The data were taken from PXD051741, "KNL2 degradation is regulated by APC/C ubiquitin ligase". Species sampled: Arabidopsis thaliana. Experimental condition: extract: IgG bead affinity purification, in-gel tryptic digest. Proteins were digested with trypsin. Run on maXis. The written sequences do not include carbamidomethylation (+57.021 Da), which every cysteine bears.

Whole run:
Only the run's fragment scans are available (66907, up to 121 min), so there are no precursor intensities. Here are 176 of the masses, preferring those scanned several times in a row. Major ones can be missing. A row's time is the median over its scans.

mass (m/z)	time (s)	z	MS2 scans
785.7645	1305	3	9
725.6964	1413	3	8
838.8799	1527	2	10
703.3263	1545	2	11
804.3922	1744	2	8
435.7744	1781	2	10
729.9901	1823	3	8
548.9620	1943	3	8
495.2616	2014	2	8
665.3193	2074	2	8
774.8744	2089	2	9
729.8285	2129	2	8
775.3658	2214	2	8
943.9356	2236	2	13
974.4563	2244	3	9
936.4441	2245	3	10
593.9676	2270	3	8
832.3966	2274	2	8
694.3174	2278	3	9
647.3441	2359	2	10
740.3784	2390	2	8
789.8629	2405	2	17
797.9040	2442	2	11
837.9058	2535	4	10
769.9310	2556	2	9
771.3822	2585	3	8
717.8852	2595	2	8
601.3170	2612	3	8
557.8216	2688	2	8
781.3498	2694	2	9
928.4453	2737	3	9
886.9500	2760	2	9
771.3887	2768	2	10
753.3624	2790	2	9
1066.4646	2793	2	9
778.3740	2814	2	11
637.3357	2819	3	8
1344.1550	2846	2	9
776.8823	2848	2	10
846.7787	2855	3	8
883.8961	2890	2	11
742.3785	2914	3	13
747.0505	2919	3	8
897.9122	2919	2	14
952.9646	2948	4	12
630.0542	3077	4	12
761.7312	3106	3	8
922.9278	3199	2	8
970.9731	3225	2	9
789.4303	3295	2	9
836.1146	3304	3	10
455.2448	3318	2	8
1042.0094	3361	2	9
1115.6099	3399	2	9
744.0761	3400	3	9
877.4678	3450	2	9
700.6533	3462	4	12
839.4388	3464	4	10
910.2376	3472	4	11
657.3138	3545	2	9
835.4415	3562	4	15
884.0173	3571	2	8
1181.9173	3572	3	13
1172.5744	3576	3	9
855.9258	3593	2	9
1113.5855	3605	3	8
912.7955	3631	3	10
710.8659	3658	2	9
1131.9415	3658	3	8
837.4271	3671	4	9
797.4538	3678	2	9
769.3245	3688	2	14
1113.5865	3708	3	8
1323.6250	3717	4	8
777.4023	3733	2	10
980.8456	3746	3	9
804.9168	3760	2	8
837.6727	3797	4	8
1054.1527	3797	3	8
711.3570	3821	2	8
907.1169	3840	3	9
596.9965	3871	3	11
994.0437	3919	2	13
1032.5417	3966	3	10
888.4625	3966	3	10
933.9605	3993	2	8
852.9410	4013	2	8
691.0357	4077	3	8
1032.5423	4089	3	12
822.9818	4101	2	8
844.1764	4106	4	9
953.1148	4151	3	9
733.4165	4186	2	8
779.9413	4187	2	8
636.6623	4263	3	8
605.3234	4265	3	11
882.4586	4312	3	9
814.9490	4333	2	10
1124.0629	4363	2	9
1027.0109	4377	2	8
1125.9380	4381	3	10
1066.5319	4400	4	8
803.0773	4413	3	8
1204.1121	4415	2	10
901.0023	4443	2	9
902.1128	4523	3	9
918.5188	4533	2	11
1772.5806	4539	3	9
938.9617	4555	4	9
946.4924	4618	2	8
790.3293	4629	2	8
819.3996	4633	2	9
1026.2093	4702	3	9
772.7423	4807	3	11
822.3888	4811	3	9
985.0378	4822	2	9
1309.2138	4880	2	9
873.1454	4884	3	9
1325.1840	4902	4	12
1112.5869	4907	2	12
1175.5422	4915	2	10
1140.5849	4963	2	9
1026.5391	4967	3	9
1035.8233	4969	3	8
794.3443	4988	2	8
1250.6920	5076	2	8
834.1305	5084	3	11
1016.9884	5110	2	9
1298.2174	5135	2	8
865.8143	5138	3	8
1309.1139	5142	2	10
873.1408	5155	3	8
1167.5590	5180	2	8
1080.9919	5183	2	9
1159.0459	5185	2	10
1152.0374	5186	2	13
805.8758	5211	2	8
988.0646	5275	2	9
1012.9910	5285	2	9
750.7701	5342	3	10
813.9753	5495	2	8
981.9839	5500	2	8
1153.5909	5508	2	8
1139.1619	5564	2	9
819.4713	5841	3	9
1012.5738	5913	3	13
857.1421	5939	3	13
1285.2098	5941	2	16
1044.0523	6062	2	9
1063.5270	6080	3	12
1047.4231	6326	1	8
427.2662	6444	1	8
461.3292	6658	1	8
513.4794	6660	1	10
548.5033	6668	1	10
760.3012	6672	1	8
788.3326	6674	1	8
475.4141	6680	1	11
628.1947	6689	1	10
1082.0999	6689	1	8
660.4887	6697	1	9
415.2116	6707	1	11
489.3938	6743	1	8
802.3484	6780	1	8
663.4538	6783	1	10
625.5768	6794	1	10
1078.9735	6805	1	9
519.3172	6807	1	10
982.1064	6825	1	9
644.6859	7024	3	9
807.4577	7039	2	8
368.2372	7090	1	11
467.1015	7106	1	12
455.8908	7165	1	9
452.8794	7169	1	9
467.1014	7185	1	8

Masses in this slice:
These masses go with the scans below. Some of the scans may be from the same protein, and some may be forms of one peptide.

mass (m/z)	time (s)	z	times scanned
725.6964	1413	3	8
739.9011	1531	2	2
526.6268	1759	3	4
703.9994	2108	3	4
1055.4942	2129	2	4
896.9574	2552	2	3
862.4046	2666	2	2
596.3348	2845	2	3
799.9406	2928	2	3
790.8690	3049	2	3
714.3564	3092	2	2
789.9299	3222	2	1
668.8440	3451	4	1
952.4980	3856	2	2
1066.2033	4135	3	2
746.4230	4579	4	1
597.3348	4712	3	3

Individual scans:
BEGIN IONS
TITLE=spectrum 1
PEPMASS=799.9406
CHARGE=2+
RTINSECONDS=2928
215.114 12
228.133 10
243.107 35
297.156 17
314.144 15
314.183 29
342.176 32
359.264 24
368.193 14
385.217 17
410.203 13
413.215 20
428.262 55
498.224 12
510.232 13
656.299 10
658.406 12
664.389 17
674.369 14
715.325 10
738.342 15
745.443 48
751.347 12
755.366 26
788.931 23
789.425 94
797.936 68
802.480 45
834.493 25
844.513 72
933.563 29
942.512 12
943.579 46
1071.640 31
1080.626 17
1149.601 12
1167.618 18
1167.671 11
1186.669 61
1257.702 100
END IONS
Top hit: GGGAVADQVVSDAIVIK 0.99
From: Transcription factor E2FB (E2FB, Q9FV71)
Peak identities:
a4	215.11
int(QV)	228.13
b4	243.11
a5	314.18
b5	342.18
y3	359.26
a6	385.22
b6	413.22
b7-H2O	510.23
b8	656.30
y6	658.41
b9-NH3	738.34
y7	745.44
b9	755.37
y8	844.51
y9	943.58
y10	1071.64
y11	1186.67
y12	1257.70

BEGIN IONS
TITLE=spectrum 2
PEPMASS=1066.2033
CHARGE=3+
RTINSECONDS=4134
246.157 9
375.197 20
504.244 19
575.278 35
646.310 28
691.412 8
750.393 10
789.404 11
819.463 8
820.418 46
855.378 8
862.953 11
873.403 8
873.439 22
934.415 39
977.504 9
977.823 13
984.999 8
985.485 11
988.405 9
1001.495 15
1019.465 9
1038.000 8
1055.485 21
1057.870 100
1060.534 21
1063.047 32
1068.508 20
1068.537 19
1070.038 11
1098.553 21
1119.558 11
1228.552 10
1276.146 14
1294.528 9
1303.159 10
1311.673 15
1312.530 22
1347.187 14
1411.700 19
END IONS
Top hit: GLDVSKPGETIESIANLQDEVQNLAAEEAR 0.90
From: Transcription factor E2FB (E2FB, Q9FV71)
Peak identities:
y2	246.16
y3	375.20
y4	504.24
y5	575.28
y6	646.31
b17^2+	862.95
y8	873.44
y9	1001.50
p-NH3^3+	1060.53
b21^2+	1098.55
b24^2+	1276.15
b25-NH3^2+	1303.16
b25^2+	1311.67
b26^2+	1347.19
b27^2+	1411.70

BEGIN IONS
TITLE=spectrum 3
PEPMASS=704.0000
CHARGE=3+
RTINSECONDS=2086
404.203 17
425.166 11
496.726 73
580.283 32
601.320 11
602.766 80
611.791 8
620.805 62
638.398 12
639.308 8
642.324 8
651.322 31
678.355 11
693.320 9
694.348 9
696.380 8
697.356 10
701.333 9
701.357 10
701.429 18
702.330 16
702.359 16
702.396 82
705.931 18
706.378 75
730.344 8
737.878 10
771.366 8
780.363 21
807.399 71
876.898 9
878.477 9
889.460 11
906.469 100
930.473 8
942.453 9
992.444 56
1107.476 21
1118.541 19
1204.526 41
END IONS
Top hit: APHGTTLEVPDPDEAGGYQR 0.90
From: Transcription factor E2FB (E2FB, Q9FV71)
Peak identities:
b8^2+	404.20
int(PDPD)	425.17
y9^2+	496.73
y5	580.28
y11^2+	602.77
y6	651.32
b7	678.36
b14^2+	730.34
y7	780.36
b8	807.40
a9	878.48
b9	906.47
y9	992.44
y10	1107.48
b11	1118.54
y11	1204.53

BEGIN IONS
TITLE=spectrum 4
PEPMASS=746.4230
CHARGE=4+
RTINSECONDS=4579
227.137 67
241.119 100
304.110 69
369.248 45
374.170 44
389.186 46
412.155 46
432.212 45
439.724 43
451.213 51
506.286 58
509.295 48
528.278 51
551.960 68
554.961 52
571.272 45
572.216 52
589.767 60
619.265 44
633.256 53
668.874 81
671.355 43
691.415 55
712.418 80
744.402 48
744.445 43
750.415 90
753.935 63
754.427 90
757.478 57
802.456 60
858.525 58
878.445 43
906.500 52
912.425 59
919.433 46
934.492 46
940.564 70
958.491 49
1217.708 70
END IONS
Top hit: HVLPVPRPDPEVVAM(ox)LTSGLTALIALEK 0.90
From: NQR (AXX17_At1g43850, A0A178W512)
Peak identities:
int(ALIA)	369.25
b9^2+	506.29
b15^3+	551.96
b12^2+	668.87
b19^3+	671.36
y7	757.48
y8	858.53
b17^2+	934.49

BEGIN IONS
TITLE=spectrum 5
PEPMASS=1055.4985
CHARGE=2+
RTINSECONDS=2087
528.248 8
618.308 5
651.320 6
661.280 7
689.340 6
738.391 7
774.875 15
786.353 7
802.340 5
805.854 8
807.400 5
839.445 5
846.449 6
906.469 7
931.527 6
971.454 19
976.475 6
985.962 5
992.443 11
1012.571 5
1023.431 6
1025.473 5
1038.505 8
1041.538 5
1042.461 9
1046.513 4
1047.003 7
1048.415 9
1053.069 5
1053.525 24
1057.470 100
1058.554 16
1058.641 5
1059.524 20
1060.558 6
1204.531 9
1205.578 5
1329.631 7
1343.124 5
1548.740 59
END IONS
Same neutral mass as scan 3, at another charge and at about the same time. The peaks in common include that scan's b8, b9, y6, y9 and y11.
Top hit: APHGTTLEVPDPDEAGGYQR 0.90
From: Transcription factor E2FB (E2FB, Q9FV71)
Peak identities:
y6	651.32
b8	807.40
b9	906.47
y18^2+	971.45
y9	992.44
y11	1204.53

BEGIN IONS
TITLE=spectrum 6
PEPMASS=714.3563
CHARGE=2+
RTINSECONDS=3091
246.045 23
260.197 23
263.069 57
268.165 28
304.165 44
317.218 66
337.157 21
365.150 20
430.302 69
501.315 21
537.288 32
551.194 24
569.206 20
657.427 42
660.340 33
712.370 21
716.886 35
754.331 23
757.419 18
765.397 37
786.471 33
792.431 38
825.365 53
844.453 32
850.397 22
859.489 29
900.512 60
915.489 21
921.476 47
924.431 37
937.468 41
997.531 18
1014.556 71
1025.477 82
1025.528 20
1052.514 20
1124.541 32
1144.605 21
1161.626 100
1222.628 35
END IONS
Top hit: GVFVTVADFSEEK 0.90
From: NQR (AXX17_At1g43850, A0A178W512)
Peak identities:
b3	304.17
y6	754.33
y7	825.37
y8	924.43
y9	1025.48
y10	1124.54

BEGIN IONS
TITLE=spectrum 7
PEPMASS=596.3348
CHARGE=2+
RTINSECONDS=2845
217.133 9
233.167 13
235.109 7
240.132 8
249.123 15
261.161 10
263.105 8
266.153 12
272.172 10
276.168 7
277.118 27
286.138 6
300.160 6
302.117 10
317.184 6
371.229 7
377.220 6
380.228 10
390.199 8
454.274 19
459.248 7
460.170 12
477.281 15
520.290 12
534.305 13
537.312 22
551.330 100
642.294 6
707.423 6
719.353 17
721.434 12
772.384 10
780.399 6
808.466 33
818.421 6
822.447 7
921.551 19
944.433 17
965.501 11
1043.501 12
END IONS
Top hit: LLFVTENDIK 0.90
From: Transcription factor E2FB (E2FB, Q9FV71)
Peak identities:
y6	719.35
y7	818.42
y8	965.50

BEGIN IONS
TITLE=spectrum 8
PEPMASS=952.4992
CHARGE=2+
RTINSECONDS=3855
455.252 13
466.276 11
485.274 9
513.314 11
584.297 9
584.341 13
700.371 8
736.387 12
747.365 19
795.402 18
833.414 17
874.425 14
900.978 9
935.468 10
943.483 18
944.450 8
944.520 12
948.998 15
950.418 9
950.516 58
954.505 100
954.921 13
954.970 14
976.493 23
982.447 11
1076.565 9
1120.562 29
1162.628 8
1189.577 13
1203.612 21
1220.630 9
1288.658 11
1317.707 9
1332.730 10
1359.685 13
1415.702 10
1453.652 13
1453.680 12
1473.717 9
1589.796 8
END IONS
Top hit: FIGLNAVADAVEYLHSGK 0.90
From: NQR (AXX17_At1g43850, A0A178W512)
Peak identities:
y7	833.41
p-H2O^2+	943.48
b10-H2O	954.51
y11	1189.58
y12	1288.66
y13	1359.69
y14	1473.72

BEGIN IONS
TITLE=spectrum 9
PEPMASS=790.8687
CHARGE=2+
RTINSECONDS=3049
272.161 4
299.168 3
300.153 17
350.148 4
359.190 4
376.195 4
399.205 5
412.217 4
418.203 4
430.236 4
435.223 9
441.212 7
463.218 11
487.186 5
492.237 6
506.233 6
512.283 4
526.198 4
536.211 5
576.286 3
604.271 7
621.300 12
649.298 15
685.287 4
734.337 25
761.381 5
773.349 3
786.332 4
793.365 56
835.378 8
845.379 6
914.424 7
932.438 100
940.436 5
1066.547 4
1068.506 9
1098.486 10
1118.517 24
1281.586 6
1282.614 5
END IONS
Top hit: GLEYWPTPMEETK 0.90
From: NQR (AXX17_At1g43850, A0A178W512)
Peak identities:
a3	272.16
b3	300.15
int(YW)	350.15
y3-H2O	359.19
a4	435.22
b4	463.22
int(PMEE)	487.19
a5	621.30
b5	649.30
int(PTPMEE)	685.29
y6	734.34
y7	835.38
y8-H2O	914.42
y8	932.44
y9	1118.52
y10	1281.59

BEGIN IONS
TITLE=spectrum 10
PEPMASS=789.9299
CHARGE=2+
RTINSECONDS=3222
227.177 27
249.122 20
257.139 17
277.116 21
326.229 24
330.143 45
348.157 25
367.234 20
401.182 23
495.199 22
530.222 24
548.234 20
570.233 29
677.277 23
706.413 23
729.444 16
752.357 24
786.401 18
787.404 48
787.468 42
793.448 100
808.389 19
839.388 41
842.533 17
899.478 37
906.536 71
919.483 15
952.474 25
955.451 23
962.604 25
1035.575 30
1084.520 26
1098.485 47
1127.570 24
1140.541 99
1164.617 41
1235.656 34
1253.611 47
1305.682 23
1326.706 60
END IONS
Top hit: LIVIGMISQYQGEK 0.90
From: NQR (AXX17_At1g43850, A0A178W512)
Peak identities:
b2	227.18
y6	752.36
y7	839.39
y8	952.47
y10	1140.54
y11	1253.61

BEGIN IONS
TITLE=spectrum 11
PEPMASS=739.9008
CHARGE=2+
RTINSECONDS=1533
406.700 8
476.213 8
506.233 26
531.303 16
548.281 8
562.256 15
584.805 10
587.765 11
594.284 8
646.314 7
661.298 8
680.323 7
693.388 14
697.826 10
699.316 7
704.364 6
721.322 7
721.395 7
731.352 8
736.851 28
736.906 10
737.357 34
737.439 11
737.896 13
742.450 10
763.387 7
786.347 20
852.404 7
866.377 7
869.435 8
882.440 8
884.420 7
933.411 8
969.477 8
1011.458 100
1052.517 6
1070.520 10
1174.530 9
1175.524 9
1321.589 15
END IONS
Top hit: LPVVTSHESSPVAR 0.60
From: a variant or close relative of Serine/threonine protein phosphatase 2A 55 kDa regulatory subunit B alpha isoform (PP2AB1, Q38821), if the peptide is right
Peak identities:
y8	882.44
y9	969.48
y10-H2O	1052.52
y10	1070.52

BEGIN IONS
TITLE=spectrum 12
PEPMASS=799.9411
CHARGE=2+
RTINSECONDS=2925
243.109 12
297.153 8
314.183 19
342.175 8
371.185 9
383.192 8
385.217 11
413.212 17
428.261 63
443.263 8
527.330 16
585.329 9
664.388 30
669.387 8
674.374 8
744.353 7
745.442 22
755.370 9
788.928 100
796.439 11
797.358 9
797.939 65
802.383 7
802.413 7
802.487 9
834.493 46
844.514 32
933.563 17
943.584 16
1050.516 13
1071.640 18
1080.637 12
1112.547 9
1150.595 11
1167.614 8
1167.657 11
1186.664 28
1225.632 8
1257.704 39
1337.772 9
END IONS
Same precursor as scan 1 and at about the same time. The peaks in common include scan 1's b6, b9, y7, y8, y9, y10, y11 and y12.
Top hit: GGGAVADQVVSDAIVIK 0.90
From: Transcription factor E2FB (E2FB, Q9FV71)
Peak identities:
b4	243.11
a5	314.18
b5	342.18
a6	385.22
b6	413.21
y11-NH3^2+	585.33
y7	745.44
b9	755.37
y8	844.51
y9	943.58
y10	1071.64
y11	1186.66
y12	1257.70

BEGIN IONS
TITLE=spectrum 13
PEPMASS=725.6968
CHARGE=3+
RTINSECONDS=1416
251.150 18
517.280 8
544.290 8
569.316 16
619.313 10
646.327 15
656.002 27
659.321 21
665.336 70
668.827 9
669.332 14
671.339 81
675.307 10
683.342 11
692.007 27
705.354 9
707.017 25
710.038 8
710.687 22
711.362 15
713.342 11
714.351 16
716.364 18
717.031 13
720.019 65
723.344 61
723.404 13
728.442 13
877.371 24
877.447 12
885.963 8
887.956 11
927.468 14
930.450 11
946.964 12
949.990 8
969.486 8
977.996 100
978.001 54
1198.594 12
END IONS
Top hit: no peptide assigned

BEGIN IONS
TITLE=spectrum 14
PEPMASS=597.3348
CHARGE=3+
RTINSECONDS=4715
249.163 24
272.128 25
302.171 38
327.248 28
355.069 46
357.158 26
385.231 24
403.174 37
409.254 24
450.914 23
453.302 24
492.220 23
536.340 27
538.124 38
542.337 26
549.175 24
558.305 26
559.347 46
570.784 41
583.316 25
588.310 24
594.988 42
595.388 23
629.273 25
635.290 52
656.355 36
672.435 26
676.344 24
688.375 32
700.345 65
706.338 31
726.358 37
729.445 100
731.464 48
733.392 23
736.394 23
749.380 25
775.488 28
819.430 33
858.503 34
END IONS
Top hit: IYDITNVLEGIGLIEK 0.90
From: Transcription factor E2FB (E2FB, Q9FV71) (or a close relative)
Peak identities:
a2	249.16
y5	559.35
b5-H2O	588.31
y6	672.44
y7	729.45
b7	819.43
y8	858.50

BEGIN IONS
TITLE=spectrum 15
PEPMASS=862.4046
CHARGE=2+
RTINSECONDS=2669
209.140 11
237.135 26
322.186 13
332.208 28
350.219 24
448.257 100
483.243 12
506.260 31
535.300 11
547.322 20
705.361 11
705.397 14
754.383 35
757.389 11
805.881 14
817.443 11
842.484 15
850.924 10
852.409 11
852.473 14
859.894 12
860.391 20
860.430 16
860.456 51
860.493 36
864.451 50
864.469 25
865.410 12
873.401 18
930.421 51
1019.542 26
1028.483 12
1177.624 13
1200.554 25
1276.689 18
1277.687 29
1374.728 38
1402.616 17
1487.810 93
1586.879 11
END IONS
Top hit: GGYFVGNVGPAHMDFR 0.90
From: Alkaline/neutral invertase CINV1 (CINV1, Q9LQF2)
Peak identities:
y2	322.19
y7	873.40
y8	930.42
y11	1200.55
b14	1402.62
Likely interfering peptide: HVIGGAAVTEEIVPGFK, charge 2, m/z 862.47; its peaks: b2 237.14, b3 350.22, y4 448.26, b6 535.30, y5 547.32, b8 705.40, y9 1019.54, b12 1177.62, b13 1276.69, y14 1374.73, y15 1487.81, y16 1586.88

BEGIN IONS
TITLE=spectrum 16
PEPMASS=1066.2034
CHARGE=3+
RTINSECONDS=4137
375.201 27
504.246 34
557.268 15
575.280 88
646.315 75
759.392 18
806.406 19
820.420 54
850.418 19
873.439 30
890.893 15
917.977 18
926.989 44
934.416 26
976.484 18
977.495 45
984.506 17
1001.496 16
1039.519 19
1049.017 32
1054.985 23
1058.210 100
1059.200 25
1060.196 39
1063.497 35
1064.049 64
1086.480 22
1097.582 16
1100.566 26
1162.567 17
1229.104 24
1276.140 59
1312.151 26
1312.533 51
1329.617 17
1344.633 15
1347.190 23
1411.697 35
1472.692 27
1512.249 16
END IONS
Same precursor as scan 2 and at about the same time. Shared peaks include that scan's b26^2+, b27^2+, y3, y4, y5, y6, y8 and y9.
Top hit: GLDVSKPGETIESIANLQDEVQNLAAEEAR 0.90
From: Transcription factor E2FB (E2FB, Q9FV71)
Peak identities:
y3	375.20
y4	504.25
y5-H2O	557.27
y5	575.28
y6	646.32
y7	759.39
b16^2+	806.41
y15^2+	850.42
y8	873.44
b18-H2O^2+	917.98
b18^2+	926.99
y18-NH3^2+	977.50
b10	984.51
y9	1001.50
b20^2+	1049.02
p-H2O^3+	1060.20
b11	1097.58
y10	1100.57
b22^2+	1162.57
b24^2+	1276.14
y12	1344.63
b26^2+	1347.19
b27^2+	1411.70
y13	1472.69

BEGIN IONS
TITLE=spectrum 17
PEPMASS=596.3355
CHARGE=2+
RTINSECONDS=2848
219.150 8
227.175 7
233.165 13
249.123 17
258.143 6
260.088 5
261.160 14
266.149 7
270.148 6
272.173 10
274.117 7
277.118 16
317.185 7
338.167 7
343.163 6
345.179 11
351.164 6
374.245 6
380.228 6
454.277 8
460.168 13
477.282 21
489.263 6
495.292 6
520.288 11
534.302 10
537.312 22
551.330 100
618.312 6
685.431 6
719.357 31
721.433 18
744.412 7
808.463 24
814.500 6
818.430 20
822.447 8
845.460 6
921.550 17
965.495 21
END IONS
The same precursor as scan 7 and at about the same time. The peaks in common include scan 7's y6, y7 and y8.
Top hit: LLFVTENDIK 0.99
From: Transcription factor E2FB (E2FB, Q9FV71)
Peak identities:
b2	227.18
b3	374.25
y4	489.26
y5	618.31
y6	719.36
y7	818.43
y8	965.50

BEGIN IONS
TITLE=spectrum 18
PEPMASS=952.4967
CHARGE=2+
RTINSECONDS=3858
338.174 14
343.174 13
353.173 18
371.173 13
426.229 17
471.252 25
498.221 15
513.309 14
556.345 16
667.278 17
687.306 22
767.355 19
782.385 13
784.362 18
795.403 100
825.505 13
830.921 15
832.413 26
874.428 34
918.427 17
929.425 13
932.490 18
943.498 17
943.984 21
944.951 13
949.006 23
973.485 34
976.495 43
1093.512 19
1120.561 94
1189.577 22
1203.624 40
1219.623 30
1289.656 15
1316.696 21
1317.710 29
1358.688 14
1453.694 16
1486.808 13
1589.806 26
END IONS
Top hit: FIGLNAVADAVEYLHSGK 0.60
From: NQR (AXX17_At1g43850, A0A178W512), if the peptide is right
Peak identities:
y8	932.49
p-H2O^2+	943.50
p-NH3^2+	943.98
y11	1189.58
Likely interfering peptide: ENAPCIVFVDEIDAVGR, charge 2, m/z 952.47; its peaks: b7 784.36, y8 874.43, y10 1120.56, y14 1589.81

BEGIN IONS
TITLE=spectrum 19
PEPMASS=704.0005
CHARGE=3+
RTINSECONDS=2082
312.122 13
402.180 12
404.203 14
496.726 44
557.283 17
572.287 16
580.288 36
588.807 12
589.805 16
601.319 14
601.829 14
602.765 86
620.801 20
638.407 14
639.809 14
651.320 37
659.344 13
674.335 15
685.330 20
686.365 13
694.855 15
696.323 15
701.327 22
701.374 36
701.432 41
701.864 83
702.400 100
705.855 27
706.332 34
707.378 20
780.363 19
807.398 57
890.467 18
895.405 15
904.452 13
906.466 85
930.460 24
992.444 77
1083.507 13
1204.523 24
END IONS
Same precursor as scan 3 and at about the same time. Shared peaks include that scan's b9, y5, y6, y7, y9, y9^2+, y11 and y11^2+.
Top hit: APHGTTLEVPDPDEAGGYQR 0.90
From: Transcription factor E2FB (E2FB, Q9FV71)
Peak identities:
b8^2+	404.20
y9^2+	496.73
y5	580.29
y11^2+	602.77
y6	651.32
y7	780.36
b8	807.40
b9	906.47
y9	992.44
y11	1204.52

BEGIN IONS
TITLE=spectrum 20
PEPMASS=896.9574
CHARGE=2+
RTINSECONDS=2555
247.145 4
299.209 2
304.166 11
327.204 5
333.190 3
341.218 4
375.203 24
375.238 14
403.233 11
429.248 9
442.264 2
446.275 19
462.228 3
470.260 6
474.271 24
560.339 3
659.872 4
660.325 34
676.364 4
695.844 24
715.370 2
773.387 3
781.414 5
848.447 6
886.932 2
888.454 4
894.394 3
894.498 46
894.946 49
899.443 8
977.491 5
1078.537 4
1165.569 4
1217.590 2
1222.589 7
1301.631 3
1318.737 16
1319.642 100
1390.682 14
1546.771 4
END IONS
Top hit: VFGVAPGSTETATLEASR 0.99
From: Serine/threonine protein phosphatase 2A 55 kDa regulatory subunit B alpha isoform (PP2AB1, Q38821)
Peak identities:
b2	247.15
b3	304.17
y3	333.19
int(FGVA)	375.20
a4	375.24
b4	403.23
a5	446.28
y4	462.23
b5	474.27
y13^2+	660.33
y6	676.36
y14^2+	695.84
b8	715.37
y8	848.45
y9	977.49
y10	1078.54
y11	1165.57
y12	1222.59
y13-H2O	1301.63
y13	1319.64
y14	1390.68
y16	1546.77

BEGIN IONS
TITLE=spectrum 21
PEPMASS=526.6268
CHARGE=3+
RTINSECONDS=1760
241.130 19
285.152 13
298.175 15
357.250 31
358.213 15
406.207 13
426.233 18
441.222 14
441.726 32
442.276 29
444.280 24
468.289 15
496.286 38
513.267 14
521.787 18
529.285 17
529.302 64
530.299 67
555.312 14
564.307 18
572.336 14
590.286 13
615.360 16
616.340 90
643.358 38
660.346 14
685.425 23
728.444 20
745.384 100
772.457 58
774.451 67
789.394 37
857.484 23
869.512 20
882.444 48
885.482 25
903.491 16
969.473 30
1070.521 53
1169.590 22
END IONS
Top hit: LPVVVTSHESSPVAR 0.99
From: Serine/threonine protein phosphatase 2A 55 kDa regulatory subunit B alpha isoform (PP2AB1, Q38821)
Peak identities:
y8^2+	441.73
y4	442.28
y6	616.34
y7	745.38
y8	882.44
y9	969.47
y10	1070.52
y11	1169.59

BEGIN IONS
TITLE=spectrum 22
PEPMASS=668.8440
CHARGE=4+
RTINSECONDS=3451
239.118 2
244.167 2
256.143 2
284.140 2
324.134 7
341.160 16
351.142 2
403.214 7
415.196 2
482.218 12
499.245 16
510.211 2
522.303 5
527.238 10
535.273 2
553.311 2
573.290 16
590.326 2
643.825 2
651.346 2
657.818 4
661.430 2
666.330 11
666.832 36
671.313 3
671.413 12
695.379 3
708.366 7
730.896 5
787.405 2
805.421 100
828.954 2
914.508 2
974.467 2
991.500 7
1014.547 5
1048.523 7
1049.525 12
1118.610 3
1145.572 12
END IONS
Top hit: LWDINMDAGPVATFQVHEYLKPK 0.90
From: Serine/threonine protein phosphatase 2A 55 kDa regulatory subunit B alpha isoform (PP2AB1, Q38821)
Peak identities:
y2	244.17
b3	415.20
y11^2+	695.38
y12^2+	730.90
y14^2+	828.95
y7	914.51

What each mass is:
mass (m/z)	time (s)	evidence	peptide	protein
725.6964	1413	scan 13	unknown	-
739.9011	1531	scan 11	LPVVTSHESSPVAR (uncertain)	a variant or close relative of PP2AB1, if the peptide is right
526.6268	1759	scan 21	LPVVVTSHESSPVAR	PP2AB1
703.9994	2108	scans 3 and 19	APHGTTLEVPDPDEAGGYQR	E2FB
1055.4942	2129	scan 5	APHGTTLEVPDPDEAGGYQR	E2FB
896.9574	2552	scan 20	VFGVAPGSTETATLEASR	PP2AB1
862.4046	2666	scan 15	GGYFVGNVGPAHMDFR	CINV1
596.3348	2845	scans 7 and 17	LLFVTENDIK	E2FB
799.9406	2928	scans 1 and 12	GGGAVADQVVSDAIVIK	E2FB
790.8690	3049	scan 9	GLEYWPTPMEETK	NQR (A0A178W512)
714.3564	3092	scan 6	GVFVTVADFSEEK	NQR (A0A178W512)
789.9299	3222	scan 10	LIVIGMISQYQGEK	NQR (A0A178W512)
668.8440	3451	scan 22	LWDINMDAGPVATFQVHEYLKPK	PP2AB1
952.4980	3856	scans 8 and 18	FIGLNAVADAVEYLHSGK	NQR (A0A178W512)
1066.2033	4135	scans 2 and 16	GLDVSKPGETIESIANLQDEVQNLAAEEAR	E2FB
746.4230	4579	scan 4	HVLPVPRPDPEVVAM(ox)LTSGLTALIALEK	NQR (A0A178W512)
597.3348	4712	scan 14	IYDITNVLEGIGLIEK	E2FB (or a close relative)

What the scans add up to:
- Scans 1, 2, 3, 5, 7, 12, 14, 16, 17 and 19: 5 peptides of Transcription factor E2FB (E2FB, Q9FV71). These scans cover residues 43-59, 169-184, 194-223, 247-256 and 271-290 of its 469 residues. 1 of the peptides could also come from a close relative.
- Scans 4, 6, 8, 9 and 10: 5 peptides of NQR (AXX17_At1g43850, A0A178W512). These scans cover residues 30-42, 250-262, 394-421, 521-534 and 592-609 of its 629 residues. Scan 18 may belong here too.
- Scans 20, 21 and 22: 3 peptides of Serine/threonine protein phosphatase 2A 55 kDa regulatory subunit B alpha isoform (PP2AB1, Q38821). These scans cover residues 210-224, 367-389 and 425-442 of its 513 residues. Scan 11 may belong here too.